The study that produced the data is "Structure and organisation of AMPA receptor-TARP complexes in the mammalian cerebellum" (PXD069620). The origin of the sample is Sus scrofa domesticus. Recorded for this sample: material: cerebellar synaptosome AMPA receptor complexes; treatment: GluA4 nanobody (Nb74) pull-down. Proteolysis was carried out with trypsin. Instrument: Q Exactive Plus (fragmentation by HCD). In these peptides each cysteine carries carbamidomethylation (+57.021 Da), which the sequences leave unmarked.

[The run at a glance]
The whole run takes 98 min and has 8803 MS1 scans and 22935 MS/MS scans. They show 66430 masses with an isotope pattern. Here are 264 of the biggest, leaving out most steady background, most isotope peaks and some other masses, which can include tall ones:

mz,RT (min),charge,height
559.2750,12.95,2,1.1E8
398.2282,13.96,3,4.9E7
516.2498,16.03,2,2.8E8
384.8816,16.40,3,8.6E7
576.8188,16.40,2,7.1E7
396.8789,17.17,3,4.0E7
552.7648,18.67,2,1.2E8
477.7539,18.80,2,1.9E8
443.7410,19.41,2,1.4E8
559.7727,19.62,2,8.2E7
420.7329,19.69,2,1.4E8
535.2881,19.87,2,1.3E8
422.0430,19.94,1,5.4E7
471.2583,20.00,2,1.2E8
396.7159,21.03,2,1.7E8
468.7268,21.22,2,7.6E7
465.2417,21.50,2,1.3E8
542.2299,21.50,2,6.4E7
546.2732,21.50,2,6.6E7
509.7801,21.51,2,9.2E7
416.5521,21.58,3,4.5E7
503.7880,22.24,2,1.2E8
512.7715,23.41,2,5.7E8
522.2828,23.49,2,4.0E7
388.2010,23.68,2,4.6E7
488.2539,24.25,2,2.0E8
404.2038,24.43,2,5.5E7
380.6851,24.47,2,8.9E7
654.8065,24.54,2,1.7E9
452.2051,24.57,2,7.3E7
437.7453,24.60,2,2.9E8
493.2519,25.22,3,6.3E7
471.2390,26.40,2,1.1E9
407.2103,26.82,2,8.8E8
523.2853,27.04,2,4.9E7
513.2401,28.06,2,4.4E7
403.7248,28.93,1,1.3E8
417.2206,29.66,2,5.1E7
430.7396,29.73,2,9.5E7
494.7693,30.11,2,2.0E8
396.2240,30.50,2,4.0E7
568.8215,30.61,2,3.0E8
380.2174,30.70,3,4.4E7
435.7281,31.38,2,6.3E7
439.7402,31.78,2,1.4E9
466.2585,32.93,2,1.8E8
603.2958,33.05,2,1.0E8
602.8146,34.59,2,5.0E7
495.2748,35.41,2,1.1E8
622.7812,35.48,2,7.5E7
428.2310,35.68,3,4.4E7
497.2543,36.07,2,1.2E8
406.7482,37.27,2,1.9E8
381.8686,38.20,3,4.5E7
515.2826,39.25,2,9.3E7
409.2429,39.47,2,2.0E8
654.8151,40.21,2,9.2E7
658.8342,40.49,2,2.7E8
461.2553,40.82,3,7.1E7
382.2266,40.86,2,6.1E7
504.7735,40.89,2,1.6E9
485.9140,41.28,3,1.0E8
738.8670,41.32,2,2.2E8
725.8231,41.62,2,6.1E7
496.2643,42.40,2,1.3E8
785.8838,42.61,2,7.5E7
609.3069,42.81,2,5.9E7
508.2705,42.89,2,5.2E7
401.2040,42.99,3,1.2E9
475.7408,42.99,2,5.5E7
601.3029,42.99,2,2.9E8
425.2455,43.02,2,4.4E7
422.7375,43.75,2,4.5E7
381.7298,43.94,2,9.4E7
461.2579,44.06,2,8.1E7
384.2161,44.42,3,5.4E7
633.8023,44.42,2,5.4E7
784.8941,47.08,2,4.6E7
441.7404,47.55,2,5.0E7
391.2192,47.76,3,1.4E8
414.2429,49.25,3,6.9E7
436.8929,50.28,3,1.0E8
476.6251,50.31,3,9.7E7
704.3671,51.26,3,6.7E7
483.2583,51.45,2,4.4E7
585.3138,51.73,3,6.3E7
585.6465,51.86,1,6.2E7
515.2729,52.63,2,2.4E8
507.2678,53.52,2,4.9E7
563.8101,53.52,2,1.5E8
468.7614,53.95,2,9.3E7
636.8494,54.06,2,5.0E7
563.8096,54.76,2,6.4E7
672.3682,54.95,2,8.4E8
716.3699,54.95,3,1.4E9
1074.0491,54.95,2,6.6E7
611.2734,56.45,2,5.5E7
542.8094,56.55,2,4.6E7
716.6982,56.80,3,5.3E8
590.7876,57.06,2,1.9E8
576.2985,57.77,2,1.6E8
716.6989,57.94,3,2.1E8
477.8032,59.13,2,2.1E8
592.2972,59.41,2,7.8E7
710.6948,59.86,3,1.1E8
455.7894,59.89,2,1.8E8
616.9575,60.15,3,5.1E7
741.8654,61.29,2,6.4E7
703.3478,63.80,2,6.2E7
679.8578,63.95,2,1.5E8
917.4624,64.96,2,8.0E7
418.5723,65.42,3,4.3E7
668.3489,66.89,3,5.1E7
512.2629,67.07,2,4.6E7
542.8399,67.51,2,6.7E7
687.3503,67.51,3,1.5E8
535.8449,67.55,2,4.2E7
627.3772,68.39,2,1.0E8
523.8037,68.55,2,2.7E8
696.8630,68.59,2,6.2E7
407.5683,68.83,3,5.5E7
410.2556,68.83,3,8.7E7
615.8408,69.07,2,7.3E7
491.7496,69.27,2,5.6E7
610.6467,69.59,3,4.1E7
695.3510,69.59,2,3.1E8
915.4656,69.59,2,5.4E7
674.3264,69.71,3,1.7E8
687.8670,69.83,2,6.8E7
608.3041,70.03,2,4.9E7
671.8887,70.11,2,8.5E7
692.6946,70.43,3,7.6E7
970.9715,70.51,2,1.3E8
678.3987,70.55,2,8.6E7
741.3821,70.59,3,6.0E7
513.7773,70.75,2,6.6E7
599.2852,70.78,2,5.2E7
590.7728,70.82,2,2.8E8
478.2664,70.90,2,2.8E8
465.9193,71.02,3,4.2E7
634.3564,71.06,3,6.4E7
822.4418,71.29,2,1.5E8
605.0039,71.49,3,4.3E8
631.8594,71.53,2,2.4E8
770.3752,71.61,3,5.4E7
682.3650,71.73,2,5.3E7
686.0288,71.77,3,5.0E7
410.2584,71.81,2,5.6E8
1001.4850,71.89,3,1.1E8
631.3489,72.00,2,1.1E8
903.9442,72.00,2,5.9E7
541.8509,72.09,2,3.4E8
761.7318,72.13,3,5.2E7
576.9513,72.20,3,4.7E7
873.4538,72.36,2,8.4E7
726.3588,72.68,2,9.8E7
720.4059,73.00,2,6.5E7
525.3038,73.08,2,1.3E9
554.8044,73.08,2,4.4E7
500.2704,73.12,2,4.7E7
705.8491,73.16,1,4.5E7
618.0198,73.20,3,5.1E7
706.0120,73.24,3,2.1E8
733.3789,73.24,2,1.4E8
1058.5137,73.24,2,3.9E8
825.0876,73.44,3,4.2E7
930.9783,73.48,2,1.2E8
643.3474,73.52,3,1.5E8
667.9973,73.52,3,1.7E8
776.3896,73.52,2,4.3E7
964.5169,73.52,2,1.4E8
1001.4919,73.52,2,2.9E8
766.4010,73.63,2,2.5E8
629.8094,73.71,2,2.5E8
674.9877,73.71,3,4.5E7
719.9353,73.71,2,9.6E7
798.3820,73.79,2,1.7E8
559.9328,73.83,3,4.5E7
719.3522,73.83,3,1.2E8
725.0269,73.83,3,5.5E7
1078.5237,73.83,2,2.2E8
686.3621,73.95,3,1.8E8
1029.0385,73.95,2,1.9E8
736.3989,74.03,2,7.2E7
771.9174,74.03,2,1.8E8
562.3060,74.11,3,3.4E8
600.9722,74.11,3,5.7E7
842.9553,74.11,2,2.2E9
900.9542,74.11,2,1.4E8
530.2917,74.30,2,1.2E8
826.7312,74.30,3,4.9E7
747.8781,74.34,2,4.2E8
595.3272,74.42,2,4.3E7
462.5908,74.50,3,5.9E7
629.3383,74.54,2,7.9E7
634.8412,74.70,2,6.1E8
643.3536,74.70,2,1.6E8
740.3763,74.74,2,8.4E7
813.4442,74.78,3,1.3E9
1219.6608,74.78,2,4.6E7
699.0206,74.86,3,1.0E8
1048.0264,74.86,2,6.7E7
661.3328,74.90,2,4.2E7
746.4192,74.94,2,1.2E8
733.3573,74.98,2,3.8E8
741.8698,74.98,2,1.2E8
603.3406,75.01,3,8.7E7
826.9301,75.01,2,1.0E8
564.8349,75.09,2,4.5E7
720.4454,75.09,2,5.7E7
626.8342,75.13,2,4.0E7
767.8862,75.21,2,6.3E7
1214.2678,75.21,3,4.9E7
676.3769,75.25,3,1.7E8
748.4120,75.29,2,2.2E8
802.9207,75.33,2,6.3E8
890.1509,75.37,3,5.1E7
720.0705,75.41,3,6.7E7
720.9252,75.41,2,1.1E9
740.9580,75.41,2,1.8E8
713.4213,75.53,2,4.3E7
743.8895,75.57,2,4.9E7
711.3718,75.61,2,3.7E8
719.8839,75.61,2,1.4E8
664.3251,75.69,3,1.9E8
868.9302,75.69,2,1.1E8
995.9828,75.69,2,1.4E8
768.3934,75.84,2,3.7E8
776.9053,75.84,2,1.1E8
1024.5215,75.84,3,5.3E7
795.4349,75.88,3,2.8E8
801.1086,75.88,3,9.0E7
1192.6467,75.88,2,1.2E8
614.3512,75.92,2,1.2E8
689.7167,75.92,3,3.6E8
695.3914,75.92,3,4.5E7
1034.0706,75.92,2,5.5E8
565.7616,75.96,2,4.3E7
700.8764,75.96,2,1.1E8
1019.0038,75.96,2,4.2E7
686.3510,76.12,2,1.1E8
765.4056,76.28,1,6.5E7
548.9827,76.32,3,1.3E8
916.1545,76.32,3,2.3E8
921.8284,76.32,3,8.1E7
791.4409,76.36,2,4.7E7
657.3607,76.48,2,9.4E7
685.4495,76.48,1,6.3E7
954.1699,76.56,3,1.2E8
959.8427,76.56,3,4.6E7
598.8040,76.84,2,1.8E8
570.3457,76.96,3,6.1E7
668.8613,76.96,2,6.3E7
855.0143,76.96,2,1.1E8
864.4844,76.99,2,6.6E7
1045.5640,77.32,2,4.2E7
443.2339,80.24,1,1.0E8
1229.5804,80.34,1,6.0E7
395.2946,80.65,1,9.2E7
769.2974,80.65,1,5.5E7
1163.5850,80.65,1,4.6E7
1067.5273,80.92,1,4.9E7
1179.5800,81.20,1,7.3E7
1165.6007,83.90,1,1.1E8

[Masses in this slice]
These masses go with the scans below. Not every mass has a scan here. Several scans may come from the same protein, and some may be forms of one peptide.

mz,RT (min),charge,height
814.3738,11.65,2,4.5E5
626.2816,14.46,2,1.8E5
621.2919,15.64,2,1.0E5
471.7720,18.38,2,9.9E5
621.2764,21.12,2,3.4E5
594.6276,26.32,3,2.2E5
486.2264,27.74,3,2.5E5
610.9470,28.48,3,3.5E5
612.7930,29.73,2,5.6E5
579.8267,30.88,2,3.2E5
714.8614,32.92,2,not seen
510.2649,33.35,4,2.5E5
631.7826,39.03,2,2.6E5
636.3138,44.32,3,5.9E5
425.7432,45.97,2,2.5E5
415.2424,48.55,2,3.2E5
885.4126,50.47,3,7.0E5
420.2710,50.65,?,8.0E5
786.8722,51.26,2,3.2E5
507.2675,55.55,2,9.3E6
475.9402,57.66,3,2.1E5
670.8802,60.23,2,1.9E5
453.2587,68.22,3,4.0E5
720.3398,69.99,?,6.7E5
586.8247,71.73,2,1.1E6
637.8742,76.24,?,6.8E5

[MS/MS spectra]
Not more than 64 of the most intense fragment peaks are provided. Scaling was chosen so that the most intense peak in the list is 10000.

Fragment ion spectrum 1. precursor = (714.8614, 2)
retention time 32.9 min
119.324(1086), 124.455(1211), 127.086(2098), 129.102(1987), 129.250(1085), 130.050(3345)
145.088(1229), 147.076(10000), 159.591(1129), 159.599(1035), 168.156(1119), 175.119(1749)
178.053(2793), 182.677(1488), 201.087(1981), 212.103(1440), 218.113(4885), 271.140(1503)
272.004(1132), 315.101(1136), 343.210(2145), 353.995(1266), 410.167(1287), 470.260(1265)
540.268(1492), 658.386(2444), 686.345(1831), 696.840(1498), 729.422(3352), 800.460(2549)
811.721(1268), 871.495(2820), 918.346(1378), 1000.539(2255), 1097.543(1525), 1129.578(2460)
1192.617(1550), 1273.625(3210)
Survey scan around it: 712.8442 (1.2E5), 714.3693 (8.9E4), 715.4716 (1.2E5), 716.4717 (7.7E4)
First choice: GPGSEEAAATTLPAR as its M+1 isotope (prob. 0.99)
From: AP-3 complex subunit beta (AP3B2, A0A4X1UP39)
Ions assigned: {"127.086": "a2", "175.119": "y1", "212.103": "b3", "343.210": "y3", "410.167": "b5-H2O", "658.386": "y6", "729.422": "y7", "800.460": "y8", "871.495": "y9", "1000.539": "y10", "1129.578": "y11", "1273.625": "y13"}

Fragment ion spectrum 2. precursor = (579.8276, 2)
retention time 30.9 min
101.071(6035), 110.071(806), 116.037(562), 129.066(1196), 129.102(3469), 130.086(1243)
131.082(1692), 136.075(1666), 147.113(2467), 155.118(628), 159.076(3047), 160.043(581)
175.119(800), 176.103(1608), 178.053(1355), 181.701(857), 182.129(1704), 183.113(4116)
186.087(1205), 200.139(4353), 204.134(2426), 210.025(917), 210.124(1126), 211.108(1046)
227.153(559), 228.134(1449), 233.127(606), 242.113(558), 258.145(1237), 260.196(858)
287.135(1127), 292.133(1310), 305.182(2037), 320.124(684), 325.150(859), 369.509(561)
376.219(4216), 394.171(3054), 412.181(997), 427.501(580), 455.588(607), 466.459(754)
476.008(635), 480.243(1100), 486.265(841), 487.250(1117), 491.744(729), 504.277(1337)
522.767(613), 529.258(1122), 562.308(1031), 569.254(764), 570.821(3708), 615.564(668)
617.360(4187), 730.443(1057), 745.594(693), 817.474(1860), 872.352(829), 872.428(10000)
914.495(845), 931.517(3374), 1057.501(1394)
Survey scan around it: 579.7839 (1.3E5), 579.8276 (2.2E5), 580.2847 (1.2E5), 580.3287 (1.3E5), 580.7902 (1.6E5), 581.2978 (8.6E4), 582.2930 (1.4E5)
First choice: QVNSLIQTQK (prob. 0.99)
From: Extended synaptotagmin-1 (A0A4X1W947)
Ions assigned: {"101.071": "a1", "129.102": "y1-H2O", "130.086": "y1-NH3", "147.113": "y1", "200.139": "a2", "210.124": "b2-H2O", "211.108": "b2-NH3", "228.134": "b2", "258.145": "y2-NH3", "325.150": "b3-NH3", "376.219": "y3", "412.181": "b4-NH3", "486.265": "y4-H2O", "487.250": "y4-NH3", "504.277": "y4", "570.821": "parent-H2O 2+", "617.360": "y5", "730.443": "y6", "817.474": "y7", "914.495": "y8-NH3", "931.517": "y8"}

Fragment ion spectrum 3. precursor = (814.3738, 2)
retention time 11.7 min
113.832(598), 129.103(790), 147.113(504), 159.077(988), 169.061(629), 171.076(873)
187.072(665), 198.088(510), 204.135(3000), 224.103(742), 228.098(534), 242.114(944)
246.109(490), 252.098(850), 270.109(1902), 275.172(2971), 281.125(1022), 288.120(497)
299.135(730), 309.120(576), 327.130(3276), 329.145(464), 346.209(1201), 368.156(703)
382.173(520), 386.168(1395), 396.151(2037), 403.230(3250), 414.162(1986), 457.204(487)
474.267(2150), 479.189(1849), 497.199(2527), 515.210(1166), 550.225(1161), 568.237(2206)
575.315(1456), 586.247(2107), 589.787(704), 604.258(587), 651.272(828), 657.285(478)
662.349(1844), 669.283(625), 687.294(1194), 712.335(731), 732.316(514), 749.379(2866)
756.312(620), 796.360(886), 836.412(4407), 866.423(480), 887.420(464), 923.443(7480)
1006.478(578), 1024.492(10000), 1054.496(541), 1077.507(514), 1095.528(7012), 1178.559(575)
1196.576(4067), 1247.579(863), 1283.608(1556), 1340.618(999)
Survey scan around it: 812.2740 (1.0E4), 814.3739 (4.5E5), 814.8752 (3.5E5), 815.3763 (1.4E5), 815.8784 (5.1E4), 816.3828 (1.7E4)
First choice: EGTGSAATSSSSTTGAAGK (prob. 0.99)
From: Eukaryotic translation initiation factor 3 subunit H (EIF3H, A0A8W4FGA3)
Ions assigned: {"129.103": "y1-H2O", "147.113": "y1", "159.077": "a2", "169.061": "b2-H2O", "187.072": "b2", "204.135": "y2", "228.098": "int(TGS-H2O)", "246.109": "int(TGS)", "270.109": "b3-H2O", "275.172": "y3", "288.120": "b3", "327.130": "b4-H2O", "346.209": "y4", "403.230": "y5", "414.162": "b5-H2O", "589.787": "y14-H2O 2+", "657.285": "b8-H2O", "712.335": "y17-H2O 2+", "866.423": "y10", "1054.496": "y12", "1178.559": "y14-H2O", "1196.576": "y14", "1283.608": "y15", "1340.618": "y16"}

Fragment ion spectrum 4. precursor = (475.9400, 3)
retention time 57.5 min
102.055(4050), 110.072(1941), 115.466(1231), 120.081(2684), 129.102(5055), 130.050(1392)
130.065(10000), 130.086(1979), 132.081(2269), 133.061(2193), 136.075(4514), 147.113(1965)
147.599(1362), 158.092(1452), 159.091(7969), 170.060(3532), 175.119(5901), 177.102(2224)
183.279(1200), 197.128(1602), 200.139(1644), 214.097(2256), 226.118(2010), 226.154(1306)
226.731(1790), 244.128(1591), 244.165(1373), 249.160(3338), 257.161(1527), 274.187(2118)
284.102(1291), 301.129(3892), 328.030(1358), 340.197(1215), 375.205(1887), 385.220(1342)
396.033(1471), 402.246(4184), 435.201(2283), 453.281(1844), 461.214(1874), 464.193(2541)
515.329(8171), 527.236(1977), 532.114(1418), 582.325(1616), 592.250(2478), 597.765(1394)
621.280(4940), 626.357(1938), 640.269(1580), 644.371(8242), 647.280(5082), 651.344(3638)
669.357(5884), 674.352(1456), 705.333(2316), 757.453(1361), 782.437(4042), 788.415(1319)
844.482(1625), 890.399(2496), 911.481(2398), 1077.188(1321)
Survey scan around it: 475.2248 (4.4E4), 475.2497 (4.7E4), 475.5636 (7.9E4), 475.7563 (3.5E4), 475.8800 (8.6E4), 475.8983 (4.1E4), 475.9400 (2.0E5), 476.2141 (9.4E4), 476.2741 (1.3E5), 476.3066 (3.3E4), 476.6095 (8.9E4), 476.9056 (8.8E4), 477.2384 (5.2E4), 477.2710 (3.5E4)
First choice: KPNIESLELQVR (prob. 0.99)
From: Extended synaptotagmin-1 (A0A4X1W947)
Ions assigned: {"102.055": "E immonium", "158.092": "y1-NH3", "175.119": "y1", "226.154": "b2", "257.161": "y2-NH3", "274.187": "y2", "340.197": "b3", "385.220": "y3-NH3", "402.246": "y3", "453.281": "b4", "515.329": "y4", "582.325": "b5", "626.357": "b11 2+", "644.371": "y5", "651.344": "b6-H2O", "669.357": "b6", "757.453": "y6", "782.437": "b7", "844.482": "y7", "911.481": "b8"}

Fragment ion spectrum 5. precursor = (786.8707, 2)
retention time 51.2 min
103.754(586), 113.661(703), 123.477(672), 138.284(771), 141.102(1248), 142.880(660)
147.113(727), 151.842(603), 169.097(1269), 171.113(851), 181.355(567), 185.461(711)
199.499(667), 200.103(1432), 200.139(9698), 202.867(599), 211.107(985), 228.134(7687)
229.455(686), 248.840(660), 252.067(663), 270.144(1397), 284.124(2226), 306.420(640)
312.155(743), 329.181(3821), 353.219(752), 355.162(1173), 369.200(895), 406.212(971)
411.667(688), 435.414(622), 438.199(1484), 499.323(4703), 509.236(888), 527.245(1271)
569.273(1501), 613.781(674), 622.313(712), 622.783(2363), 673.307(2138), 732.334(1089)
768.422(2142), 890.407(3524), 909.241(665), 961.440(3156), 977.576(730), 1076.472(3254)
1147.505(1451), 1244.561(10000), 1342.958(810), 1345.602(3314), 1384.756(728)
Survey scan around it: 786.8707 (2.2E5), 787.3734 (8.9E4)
First choice: NITPADAGTYYCVK (prob. 0.99)
From: Signal regulatory protein alpha (SIRPA, A0A8D0UDV2)
Ions assigned: {"141.102": "int(PA-CO)", "147.113": "y1", "169.097": "int(PA)", "200.139": "a2", "211.107": "b2-NH3", "228.134": "b2", "270.144": "int(TPA)", "284.124": "int(PAD)", "312.155": "b3-NH3", "329.181": "b3", "355.162": "int(PADA)", "406.212": "y3", "569.273": "y4", "613.781": "y11-H2O 2+", "622.783": "y11 2+", "673.307": "y12 2+", "732.334": "y5", "890.407": "y7", "961.440": "y8", "1076.472": "y9", "1147.505": "y10", "1244.561": "y11", "1345.602": "y12"}

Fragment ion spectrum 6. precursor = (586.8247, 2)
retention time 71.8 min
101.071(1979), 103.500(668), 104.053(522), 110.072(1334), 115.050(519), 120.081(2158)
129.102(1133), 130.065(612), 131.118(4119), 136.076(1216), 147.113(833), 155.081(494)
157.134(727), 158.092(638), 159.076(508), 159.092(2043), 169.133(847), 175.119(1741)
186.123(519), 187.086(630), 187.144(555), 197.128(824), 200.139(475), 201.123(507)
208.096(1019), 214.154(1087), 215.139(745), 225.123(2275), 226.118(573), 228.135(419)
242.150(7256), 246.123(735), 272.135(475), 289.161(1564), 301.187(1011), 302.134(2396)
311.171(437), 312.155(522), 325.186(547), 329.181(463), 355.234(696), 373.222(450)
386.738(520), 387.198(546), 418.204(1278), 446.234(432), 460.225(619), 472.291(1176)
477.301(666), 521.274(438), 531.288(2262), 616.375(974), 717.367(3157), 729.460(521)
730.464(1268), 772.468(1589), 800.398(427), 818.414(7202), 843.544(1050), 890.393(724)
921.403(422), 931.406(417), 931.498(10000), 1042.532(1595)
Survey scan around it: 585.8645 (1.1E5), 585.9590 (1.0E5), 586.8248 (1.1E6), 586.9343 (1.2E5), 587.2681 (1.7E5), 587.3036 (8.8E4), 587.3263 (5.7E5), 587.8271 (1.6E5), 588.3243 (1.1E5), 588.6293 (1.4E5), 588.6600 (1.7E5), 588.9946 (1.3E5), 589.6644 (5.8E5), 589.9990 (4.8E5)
First choice: LQLTWLENR (prob. 0.99)
From: Signal regulatory protein alpha (SIRPA, A0A8D0UDV2)
Ions assigned: {"101.071": "Q immonium", "158.092": "y1-NH3", "159.092": "W immonium", "175.119": "y1", "187.144": "int(LT-CO)", "197.128": "int(LT-H2O)", "214.154": "a2", "215.139": "int(LT)", "225.123": "b2-NH3", "242.150": "b2", "272.135": "y2-NH3", "289.161": "y2", "355.234": "b3", "418.204": "y3", "521.274": "y8-H2O 2+", "531.288": "y4", "717.367": "y5", "800.398": "y6-H2O", "818.414": "y6", "931.498": "y7", "1042.532": "y8-NH3"}

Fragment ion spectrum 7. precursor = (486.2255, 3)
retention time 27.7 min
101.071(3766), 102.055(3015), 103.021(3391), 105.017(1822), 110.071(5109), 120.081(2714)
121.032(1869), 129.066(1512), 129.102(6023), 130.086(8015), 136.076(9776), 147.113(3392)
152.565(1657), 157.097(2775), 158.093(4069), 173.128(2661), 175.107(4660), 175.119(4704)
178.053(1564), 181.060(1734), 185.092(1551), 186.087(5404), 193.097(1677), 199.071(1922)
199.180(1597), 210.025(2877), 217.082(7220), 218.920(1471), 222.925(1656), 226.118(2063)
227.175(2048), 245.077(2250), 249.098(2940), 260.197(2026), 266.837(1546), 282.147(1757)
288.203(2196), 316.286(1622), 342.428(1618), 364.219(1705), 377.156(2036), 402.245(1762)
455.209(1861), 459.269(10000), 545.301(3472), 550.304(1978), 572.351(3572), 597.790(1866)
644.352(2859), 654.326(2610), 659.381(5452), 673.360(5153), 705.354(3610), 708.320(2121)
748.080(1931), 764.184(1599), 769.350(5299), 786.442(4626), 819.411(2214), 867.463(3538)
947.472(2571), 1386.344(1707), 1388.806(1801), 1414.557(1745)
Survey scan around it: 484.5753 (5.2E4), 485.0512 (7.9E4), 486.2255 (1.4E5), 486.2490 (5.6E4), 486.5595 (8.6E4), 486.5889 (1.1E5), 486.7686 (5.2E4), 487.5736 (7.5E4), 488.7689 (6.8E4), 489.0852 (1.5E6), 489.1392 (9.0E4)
First choice: DEQHQCSLGNLR (prob. 0.99)
From: Extended synaptotagmin-2 (ESYT2, A0A8D1GIE0)
Ions assigned: {"101.071": "Q immonium", "102.055": "E immonium", "110.071": "H immonium", "158.093": "y1-NH3", "175.119": "y1", "217.082": "a2", "245.077": "b2", "288.203": "y2", "402.245": "y3", "459.269": "y4", "572.351": "y5", "597.790": "y10-H2O 2+", "659.381": "y6", "819.411": "y7", "947.472": "y8"}

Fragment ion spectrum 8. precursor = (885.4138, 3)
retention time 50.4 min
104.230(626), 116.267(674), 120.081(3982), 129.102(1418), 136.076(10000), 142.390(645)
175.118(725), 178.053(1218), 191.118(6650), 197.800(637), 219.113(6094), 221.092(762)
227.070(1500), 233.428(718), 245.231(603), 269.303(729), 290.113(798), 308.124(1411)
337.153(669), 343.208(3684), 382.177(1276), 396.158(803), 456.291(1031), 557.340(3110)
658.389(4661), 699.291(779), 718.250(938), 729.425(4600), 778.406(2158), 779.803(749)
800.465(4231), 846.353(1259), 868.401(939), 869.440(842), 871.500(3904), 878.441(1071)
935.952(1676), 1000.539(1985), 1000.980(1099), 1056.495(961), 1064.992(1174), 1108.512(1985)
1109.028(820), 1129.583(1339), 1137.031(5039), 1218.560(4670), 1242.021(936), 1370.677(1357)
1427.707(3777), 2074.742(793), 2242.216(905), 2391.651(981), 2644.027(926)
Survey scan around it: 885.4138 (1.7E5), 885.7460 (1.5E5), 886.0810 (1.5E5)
First choice: AFYGSEEDEAKGPGSEEAAATTLPAR (prob. 0.99)
From: AP-3 complex subunit beta (AP3B2, A0A4X1UP39)
Ions assigned: {"120.081": "F immonium", "136.076": "Y immonium", "175.118": "y1", "191.118": "a2", "219.113": "b2", "221.092": "int(YG)", "290.113": "int(YGS-H2O)", "308.124": "int(YGS)", "343.208": "y3", "382.177": "b3", "456.291": "y4", "557.340": "y5", "658.389": "y6", "729.425": "y7", "778.406": "y16 2+", "800.465": "y8", "869.440": "y18-H2O 2+", "871.500": "y9", "878.441": "y18 2+", "935.952": "y19 2+", "1000.539": "y10", "1056.495": "y21-NH3 2+", "1064.992": "y21 2+", "1108.512": "y22 2+", "1129.583": "y11", "1137.031": "y23 2+", "1218.560": "y24 2+", "1370.677": "y14", "1427.707": "y15"}

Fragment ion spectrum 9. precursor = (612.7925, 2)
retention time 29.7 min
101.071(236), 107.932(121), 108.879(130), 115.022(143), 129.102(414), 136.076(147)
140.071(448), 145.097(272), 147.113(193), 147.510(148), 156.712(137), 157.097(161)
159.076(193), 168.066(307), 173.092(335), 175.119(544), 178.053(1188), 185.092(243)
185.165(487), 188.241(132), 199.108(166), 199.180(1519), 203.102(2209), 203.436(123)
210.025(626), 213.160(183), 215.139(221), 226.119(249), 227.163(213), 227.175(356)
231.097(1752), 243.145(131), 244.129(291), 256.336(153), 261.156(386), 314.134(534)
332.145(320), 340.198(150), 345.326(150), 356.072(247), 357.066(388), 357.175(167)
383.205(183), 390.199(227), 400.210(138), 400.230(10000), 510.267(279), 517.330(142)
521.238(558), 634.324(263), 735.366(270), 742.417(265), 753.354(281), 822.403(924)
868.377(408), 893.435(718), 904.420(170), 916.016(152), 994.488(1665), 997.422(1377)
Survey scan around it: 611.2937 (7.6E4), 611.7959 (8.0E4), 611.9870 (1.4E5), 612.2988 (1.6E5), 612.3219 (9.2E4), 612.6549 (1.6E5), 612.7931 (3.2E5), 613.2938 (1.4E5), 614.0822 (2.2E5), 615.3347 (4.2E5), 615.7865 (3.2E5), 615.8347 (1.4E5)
First choice: TETASTLMENK (prob. 0.99)
From: Signal regulatory protein alpha (SIRPA, A0A8D0UDV2)
Ions assigned: {"129.102": "y1-H2O", "147.113": "y1", "203.102": "a2", "231.097": "b2", "243.145": "y2-H2O", "244.129": "y2-NH3", "261.156": "y2", "314.134": "b3-H2O", "332.145": "b3", "390.199": "y3", "521.238": "y4", "634.324": "y5", "735.366": "y6", "822.403": "y7", "893.435": "y8", "994.488": "y9"}

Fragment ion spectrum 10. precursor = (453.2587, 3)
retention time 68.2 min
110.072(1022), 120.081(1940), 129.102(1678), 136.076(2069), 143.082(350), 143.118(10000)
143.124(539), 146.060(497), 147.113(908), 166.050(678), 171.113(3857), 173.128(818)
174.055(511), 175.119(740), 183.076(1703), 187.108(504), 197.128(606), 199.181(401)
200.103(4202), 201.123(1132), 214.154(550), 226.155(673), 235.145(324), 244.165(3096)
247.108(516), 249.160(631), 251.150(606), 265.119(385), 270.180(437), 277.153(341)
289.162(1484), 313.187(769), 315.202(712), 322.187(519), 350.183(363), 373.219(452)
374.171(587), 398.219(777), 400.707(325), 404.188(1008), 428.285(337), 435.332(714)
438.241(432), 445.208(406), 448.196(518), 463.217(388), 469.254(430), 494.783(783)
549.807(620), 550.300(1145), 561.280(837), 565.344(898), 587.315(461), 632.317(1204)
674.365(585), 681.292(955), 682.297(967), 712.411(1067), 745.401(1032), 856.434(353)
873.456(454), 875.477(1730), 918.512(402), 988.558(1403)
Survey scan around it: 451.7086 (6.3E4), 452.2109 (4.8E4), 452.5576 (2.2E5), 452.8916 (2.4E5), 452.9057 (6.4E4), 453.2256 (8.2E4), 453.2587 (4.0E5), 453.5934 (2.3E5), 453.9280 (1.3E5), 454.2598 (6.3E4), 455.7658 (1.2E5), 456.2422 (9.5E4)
First choice: AVAQLYFHLAPK (prob. 0.99)
From: AP-3 complex subunit beta (AP3B2, A0A4X1UP39)
Ions assigned: {"110.072": "H immonium", "120.081": "F immonium", "129.102": "y1-H2O", "136.076": "Y immonium", "143.118": "a2", "147.113": "y1", "171.113": "b2", "200.103": "int(AQ)", "214.154": "a3", "226.155": "y2-H2O", "244.165": "y2", "249.160": "int(LY-CO)", "251.150": "int(HL)", "277.153": "int(LY)", "313.187": "int(AQL)", "315.202": "y3", "322.187": "int(HLA)", "398.219": "int(FHL)", "428.285": "y4", "438.241": "y7 2+", "448.196": "int(YFH)", "469.254": "int(FHLA)", "494.783": "y8 2+", "550.300": "y9-NH3 2+", "561.280": "int(LYFH)", "565.344": "y5", "712.411": "y6", "875.477": "y7", "988.558": "y8"}

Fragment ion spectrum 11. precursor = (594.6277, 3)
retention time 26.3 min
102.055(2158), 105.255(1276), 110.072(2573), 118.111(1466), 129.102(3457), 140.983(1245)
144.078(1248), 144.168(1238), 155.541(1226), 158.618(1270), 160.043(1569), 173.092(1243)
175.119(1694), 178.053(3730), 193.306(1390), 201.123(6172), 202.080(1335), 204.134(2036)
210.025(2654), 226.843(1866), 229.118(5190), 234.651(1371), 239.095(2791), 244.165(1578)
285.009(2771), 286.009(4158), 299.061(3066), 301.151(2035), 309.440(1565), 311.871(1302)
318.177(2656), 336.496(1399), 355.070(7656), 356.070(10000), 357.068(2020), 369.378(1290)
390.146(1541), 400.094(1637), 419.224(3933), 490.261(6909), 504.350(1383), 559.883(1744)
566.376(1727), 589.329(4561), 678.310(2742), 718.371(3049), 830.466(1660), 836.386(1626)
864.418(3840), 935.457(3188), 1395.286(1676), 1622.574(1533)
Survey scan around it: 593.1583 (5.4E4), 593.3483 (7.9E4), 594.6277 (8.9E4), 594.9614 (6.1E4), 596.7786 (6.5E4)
First choice: VEVVHDGQAEEVATNGK (prob. 0.99)
From: Protein-arginine deiminase (A0A4X1W7G6)
Ions assigned: {"102.055": "E immonium", "110.072": "H immonium", "129.102": "y1-H2O", "201.123": "a2", "204.134": "y2", "229.118": "b2", "301.151": "y3-NH3", "318.177": "y3", "419.224": "y4", "490.261": "y5", "589.329": "y6", "678.310": "y13 2+", "718.371": "y7", "864.418": "b8", "935.457": "b9"}

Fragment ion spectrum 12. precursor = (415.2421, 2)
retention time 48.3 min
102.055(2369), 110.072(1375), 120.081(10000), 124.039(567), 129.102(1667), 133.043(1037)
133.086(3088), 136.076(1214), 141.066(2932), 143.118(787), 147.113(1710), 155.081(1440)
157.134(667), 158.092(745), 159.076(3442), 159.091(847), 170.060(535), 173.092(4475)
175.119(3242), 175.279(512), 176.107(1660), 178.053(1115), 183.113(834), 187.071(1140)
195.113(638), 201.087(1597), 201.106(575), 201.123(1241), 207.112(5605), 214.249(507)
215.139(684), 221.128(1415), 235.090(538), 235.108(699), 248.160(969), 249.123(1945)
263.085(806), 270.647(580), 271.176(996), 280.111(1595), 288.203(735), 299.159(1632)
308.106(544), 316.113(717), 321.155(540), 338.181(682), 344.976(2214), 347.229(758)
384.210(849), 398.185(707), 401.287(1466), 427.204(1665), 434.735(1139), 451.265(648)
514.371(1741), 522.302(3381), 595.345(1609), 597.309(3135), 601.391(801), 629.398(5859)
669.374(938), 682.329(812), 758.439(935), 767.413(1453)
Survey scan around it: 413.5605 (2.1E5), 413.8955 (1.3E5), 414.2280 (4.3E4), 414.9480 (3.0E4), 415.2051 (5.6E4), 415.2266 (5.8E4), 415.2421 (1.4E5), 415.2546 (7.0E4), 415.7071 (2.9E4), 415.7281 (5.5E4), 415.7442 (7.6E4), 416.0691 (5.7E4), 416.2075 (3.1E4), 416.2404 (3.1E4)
First choice: AEDLLLR (prob. 0.99)
From: Extended synaptotagmin-1 (A0A4X1W947)
Ions assigned: {"102.055": "E immonium", "158.092": "y1-NH3", "173.092": "a2", "175.119": "y1", "201.087": "b2", "271.176": "y2-NH3", "288.203": "y2", "316.113": "b3", "401.287": "y3", "514.371": "y4", "629.398": "y5", "758.439": "y6"}

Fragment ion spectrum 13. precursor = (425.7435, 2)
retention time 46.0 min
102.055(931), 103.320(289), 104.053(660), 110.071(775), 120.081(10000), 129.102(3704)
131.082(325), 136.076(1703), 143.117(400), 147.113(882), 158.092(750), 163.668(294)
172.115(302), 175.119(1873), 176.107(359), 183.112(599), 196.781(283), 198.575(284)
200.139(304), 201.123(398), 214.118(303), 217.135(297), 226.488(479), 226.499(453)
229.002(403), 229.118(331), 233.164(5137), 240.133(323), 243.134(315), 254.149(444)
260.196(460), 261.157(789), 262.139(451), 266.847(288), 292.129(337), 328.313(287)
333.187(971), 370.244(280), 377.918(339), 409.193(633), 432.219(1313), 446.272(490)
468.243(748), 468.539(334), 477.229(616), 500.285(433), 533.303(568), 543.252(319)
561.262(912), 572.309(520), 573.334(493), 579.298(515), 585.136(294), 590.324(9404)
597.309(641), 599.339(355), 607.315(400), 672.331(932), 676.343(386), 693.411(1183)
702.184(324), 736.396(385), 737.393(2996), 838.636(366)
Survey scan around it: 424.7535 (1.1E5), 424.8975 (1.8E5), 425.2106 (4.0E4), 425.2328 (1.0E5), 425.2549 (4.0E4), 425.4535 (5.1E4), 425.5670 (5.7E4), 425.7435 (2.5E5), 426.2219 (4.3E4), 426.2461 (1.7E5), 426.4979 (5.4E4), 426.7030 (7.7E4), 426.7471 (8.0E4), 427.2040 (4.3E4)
First choice: not identified

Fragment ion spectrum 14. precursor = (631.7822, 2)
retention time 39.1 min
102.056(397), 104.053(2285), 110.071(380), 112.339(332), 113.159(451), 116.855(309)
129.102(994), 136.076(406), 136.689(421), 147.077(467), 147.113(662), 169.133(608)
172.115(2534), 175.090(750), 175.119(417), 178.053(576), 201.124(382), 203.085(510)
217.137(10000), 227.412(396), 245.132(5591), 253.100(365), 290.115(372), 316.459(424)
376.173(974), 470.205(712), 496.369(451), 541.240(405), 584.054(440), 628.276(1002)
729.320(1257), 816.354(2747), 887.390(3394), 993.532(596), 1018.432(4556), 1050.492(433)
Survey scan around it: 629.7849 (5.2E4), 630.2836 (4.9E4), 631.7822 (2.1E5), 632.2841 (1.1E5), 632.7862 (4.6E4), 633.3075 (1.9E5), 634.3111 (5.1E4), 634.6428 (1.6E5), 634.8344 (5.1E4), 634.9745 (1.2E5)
First choice: MLMASTSACYK (prob. 0.99)
From: Protein-arginine deiminase (A0A4X1W7G6)
Ions assigned: {"104.053": "M immonium", "129.102": "y1-H2O", "136.076": "Y immonium", "147.113": "y1", "175.090": "int(MA-CO)", "203.085": "int(MA)", "217.137": "a2", "245.132": "b2", "290.115": "int(MAS)", "376.173": "b3", "470.205": "y3", "541.240": "y4", "628.276": "y5", "729.320": "y6", "816.354": "y7", "887.390": "y8", "1018.432": "y9"}

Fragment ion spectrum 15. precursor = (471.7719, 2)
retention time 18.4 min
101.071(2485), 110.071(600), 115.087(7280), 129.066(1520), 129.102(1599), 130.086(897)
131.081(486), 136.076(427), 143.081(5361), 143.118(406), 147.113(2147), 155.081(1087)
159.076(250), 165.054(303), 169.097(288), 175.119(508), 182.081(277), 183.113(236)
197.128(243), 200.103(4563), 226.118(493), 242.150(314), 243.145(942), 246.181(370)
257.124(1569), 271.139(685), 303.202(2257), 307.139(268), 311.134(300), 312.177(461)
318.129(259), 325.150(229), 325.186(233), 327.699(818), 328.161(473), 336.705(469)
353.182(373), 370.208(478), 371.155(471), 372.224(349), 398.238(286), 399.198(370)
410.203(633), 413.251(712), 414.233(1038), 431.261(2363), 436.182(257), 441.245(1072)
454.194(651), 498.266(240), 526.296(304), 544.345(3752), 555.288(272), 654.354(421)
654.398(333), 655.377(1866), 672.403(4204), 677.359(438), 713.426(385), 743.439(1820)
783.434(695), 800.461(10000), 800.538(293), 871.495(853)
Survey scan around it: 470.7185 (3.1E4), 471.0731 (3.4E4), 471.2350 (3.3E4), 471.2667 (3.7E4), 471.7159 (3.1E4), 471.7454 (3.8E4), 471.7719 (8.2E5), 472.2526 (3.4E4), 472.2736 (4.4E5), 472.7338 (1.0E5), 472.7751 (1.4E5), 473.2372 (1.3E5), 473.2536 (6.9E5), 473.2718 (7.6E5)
First choice: AAGAQIQGVK (prob. 0.99)
From: NAD(P) transhydrogenase, mitochondrial (NNT, A0A8D0XT88)
Ions assigned: {"101.071": "Q immonium", "115.087": "a2", "129.066": "int(AG)", "129.102": "y1-H2O", "130.086": "y1-NH3", "143.081": "b2", "147.113": "y1", "200.103": "b3", "242.150": "int(QI)", "243.145": "a4", "246.181": "y2", "257.124": "int(GAQ)", "271.139": "b4", "303.202": "y3", "328.161": "int(AGAQ)", "336.705": "y6 2+", "370.208": "int(QIQ)", "372.224": "y7 2+", "398.238": "int(IQGV)", "399.198": "b5", "413.251": "y4-H2O", "414.233": "y4-NH3", "431.261": "y4", "441.245": "int(AQIQ)", "544.345": "y5", "655.377": "y6-NH3", "672.403": "y6", "743.439": "y7", "783.434": "y8-NH3", "800.461": "y8", "871.495": "y9"}

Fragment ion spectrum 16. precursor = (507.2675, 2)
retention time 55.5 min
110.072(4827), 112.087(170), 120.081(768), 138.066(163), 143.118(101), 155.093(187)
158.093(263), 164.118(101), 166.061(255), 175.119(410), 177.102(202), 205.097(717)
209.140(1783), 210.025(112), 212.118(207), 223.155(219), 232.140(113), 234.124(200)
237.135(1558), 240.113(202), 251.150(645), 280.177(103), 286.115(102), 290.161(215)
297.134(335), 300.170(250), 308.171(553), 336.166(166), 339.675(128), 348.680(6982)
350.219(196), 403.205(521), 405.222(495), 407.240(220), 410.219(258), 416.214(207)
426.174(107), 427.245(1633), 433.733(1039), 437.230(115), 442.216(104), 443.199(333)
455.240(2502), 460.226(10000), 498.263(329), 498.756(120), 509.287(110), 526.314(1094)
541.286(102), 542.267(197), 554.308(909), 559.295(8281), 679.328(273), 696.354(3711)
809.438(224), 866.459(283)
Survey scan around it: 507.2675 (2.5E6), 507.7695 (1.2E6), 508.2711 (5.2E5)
First choice: no reliable match

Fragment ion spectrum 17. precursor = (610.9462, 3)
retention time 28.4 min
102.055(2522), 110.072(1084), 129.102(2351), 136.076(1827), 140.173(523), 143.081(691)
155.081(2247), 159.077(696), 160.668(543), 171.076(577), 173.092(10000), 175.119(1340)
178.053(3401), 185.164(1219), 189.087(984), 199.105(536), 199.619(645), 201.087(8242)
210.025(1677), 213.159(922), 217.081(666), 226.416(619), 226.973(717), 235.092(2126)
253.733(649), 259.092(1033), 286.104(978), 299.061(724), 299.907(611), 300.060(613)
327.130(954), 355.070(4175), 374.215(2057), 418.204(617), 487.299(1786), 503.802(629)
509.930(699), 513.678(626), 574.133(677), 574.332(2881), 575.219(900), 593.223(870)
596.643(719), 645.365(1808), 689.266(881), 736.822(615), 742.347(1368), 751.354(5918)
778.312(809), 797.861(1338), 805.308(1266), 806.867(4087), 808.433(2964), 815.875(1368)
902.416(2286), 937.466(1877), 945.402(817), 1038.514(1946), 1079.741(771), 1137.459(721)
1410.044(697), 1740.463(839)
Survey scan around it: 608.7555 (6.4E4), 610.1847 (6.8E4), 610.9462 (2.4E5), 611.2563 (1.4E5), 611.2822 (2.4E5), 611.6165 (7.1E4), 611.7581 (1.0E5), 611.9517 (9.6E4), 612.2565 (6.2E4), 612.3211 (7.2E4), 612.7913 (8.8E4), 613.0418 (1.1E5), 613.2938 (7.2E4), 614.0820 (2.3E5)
First choice: AEEPNDHTEYASIQAR (prob. 0.99)
From: Signal regulatory protein alpha (SIRPA, A0A8D0UDV2)
Ions assigned: {"102.055": "E immonium", "110.072": "H immonium", "136.076": "Y immonium", "159.077": "int(AS)", "173.092": "a2", "175.119": "y1", "201.087": "b2", "259.092": "int(EE)", "327.130": "int(PND)", "374.215": "y3", "487.299": "y4", "574.332": "y5", "645.365": "y6", "742.347": "y13-H2O 2+", "751.354": "y13 2+", "806.867": "y14-H2O 2+", "808.433": "y7", "815.875": "y14 2+", "937.466": "y8", "1038.514": "y9"}

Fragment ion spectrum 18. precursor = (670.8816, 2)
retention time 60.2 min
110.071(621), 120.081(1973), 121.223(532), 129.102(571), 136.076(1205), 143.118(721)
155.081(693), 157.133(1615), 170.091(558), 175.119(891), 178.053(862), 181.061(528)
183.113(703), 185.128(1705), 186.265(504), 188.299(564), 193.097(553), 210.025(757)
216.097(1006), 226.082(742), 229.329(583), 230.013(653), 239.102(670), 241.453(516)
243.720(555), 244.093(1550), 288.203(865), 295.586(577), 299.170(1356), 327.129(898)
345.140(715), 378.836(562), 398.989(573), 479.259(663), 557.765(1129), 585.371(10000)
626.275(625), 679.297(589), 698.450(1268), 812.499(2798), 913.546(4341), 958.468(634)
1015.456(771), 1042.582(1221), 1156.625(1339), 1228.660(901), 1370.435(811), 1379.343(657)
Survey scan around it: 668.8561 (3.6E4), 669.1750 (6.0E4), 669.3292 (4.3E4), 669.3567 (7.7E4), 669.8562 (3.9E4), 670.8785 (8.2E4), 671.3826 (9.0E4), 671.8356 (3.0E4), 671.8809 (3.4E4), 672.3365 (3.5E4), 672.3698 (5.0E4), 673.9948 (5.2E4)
First choice: LANETNIPTVLR (prob. 0.99)
From: AP-3 complex subunit beta (AP3B2, A0A4X1UP39)
Ions assigned: {"157.133": "a2", "175.119": "y1", "185.128": "b2", "216.097": "int(TN)", "226.082": "int(NE-H2O)", "244.093": "int(NE)", "288.203": "y2", "299.170": "b3", "327.129": "int(NET-H2O)", "345.140": "int(NET)", "585.371": "y5", "626.275": "b6-NH3", "698.450": "y6", "812.499": "y7", "913.546": "y8", "1042.582": "y9", "1156.625": "y10"}

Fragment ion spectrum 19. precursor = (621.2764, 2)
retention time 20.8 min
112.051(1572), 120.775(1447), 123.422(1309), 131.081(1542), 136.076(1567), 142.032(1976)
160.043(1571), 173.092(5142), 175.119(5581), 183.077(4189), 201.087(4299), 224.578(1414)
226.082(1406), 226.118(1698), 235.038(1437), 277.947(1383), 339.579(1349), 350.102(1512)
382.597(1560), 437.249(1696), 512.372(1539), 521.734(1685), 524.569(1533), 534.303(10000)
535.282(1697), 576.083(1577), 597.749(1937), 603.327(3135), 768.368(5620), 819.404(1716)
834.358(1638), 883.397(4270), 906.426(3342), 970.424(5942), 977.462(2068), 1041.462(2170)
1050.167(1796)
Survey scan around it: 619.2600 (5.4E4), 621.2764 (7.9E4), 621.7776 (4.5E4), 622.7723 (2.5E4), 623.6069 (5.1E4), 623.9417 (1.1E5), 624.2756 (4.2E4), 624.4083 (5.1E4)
First choice: EAASDM[+15.9949]SPYVR (prob. 0.99)
From: AP-3 complex subunit beta (AP3B2, A0A4X1UP39)
Ions assigned: {"136.076": "Y immonium", "173.092": "a2", "175.119": "y1", "183.077": "b2-H2O", "201.087": "b2", "350.102": "int(SDM[+15.9949])", "437.249": "y3", "534.303": "y4", "603.327": "y5-H2O", "768.368": "y6", "883.397": "y7", "906.426": "y8-CH4SO", "970.424": "y8", "977.462": "y9-CH4SO", "1041.462": "y9"}

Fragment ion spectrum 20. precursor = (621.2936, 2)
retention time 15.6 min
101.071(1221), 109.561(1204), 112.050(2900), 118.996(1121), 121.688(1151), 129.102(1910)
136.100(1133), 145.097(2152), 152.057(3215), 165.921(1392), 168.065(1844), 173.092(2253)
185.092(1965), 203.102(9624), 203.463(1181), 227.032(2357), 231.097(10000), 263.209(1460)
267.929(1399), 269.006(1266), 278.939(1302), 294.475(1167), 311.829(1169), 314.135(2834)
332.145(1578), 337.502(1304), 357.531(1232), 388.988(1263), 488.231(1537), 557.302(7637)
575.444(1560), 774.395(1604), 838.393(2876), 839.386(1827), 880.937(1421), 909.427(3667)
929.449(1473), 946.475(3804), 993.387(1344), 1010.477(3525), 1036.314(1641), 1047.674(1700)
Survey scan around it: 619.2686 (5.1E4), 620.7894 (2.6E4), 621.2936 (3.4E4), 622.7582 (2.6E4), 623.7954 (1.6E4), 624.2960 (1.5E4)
First choice: TETASTLM[+15.9949]ENK as its M+1 isotope (prob. 0.45)
From: Signal regulatory protein alpha (SIRPA, A0A8D0UDV2), if the peptide is right
Ions assigned: {"129.102": "y1-H2O", "203.102": "a2", "231.097": "b2", "314.135": "b3-H2O", "332.145": "b3", "774.395": "y7-CH4SO", "838.393": "y7", "909.427": "y8", "946.475": "y9-CH4SO", "1010.477": "y9"}

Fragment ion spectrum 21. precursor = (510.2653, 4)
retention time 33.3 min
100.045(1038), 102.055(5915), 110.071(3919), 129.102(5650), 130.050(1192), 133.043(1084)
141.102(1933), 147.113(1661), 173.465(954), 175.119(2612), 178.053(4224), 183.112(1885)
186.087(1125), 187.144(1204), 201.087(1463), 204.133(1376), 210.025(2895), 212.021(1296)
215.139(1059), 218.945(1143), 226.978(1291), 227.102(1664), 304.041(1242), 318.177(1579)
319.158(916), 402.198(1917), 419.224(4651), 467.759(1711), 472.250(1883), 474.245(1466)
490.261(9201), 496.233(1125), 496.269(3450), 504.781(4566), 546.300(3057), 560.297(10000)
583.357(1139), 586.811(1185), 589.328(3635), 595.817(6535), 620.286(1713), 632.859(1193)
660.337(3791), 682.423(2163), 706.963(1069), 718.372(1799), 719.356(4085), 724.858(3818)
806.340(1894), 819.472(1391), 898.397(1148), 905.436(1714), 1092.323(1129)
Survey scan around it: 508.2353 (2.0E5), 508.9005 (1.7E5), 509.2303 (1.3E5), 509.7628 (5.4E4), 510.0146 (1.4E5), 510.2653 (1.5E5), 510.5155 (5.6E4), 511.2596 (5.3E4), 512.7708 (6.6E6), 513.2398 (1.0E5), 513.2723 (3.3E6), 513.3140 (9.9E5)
First choice: VRVEVVHDGQAEEVATNGK as its M+1 isotope (prob. 0.99)
From: Protein-arginine deiminase (A0A4X1W7G6)
Ions assigned: {"102.055": "E immonium", "110.071": "H immonium", "129.102": "y1-H2O", "147.113": "y1", "186.087": "int(GQ)", "201.087": "int(AE)", "204.133": "y2", "318.177": "y3", "402.198": "y4-NH3", "419.224": "y4", "467.759": "b8 2+", "472.250": "y5-H2O", "490.261": "y5", "496.269": "b9 2+", "560.297": "b10 2+", "583.357": "b5", "586.811": "b11-H2O 2+", "589.328": "y6", "595.817": "b11 2+", "660.337": "b12 2+", "682.423": "b6", "718.372": "y7", "724.858": "b13 2+"}

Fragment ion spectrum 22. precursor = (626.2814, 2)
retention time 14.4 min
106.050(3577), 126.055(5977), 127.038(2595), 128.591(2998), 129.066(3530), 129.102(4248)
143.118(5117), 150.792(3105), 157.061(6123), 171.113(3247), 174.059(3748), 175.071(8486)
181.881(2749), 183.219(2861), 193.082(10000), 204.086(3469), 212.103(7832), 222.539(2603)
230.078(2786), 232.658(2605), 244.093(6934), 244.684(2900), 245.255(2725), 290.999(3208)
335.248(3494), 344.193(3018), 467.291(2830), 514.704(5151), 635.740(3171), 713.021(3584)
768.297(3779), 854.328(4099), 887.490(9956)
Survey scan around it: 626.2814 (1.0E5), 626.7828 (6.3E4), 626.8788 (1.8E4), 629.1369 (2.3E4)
First choice: no peptide assigned

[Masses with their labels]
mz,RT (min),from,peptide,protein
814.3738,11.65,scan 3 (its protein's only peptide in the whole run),EGTGSAATSSSSTTGAAGK,EIF3H (rests on one peptide)
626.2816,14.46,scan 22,unlabelled,-
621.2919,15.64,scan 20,TETASTLM[+15.9949]ENK as its M+1 isotope (only a guess),"SIRPA, if the peptide is right"
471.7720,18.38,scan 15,AAGAQIQGVK,NNT
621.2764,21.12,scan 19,EAASDM[+15.9949]SPYVR,AP3B2
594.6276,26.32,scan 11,VEVVHDGQAEEVATNGK,Protein-arginine deiminase (A0A4X1W7G6)
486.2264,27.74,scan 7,DEQHQCSLGNLR,ESYT2
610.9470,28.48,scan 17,AEEPNDHTEYASIQAR,SIRPA
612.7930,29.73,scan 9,TETASTLMENK,SIRPA
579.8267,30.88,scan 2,QVNSLIQTQK,Extended synaptotagmin-1 (A0A4X1W947)
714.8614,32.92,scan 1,GPGSEEAAATTLPAR as its M+1 isotope,AP3B2
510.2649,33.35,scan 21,VRVEVVHDGQAEEVATNGK as its M+1 isotope,Protein-arginine deiminase (A0A4X1W7G6)
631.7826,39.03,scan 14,MLMASTSACYK,Protein-arginine deiminase (A0A4X1W7G6)
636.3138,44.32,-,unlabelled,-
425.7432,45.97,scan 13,unlabelled,-
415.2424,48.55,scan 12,AEDLLLR,Extended synaptotagmin-1 (A0A4X1W947)
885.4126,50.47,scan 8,AFYGSEEDEAKGPGSEEAAATTLPAR,AP3B2
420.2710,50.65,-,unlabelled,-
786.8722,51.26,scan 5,NITPADAGTYYCVK,SIRPA
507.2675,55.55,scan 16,unlabelled,-
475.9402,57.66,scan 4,KPNIESLELQVR,Extended synaptotagmin-1 (A0A4X1W947)
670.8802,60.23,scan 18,LANETNIPTVLR,AP3B2
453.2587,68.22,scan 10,AVAQLYFHLAPK,AP3B2
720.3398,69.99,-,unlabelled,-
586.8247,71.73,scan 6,LQLTWLENR,SIRPA
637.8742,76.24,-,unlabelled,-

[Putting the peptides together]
- Scans 1, 8, 10, 18 and 19: 5 peptides of AP-3 complex subunit beta (AP3B2, A0A4X1UP39). These scans cover residues 197-207, 313-338, 368-379 and 446-457 of its 1130 residues.
- Scans 2, 4 and 12: 3 peptides of Extended synaptotagmin-1 (A0A4X1W947). These scans cover residues 790-799, 815-821 and 863-874 of its 1109 residues.
- Scans 5, 6, 9 and 17: 4 peptides of Signal regulatory protein alpha (SIRPA, A0A8D0UDV2). These scans cover residues 155-168, 327-335, 340-350 and 489-504 of its 549 residues. Scan 20 may belong here too.
- Scans 11, 14 and 21: 3 peptides of Protein-arginine deiminase (A0A4X1W7G6). These scans cover residues 48-66 and 512-522 of its 688 residues.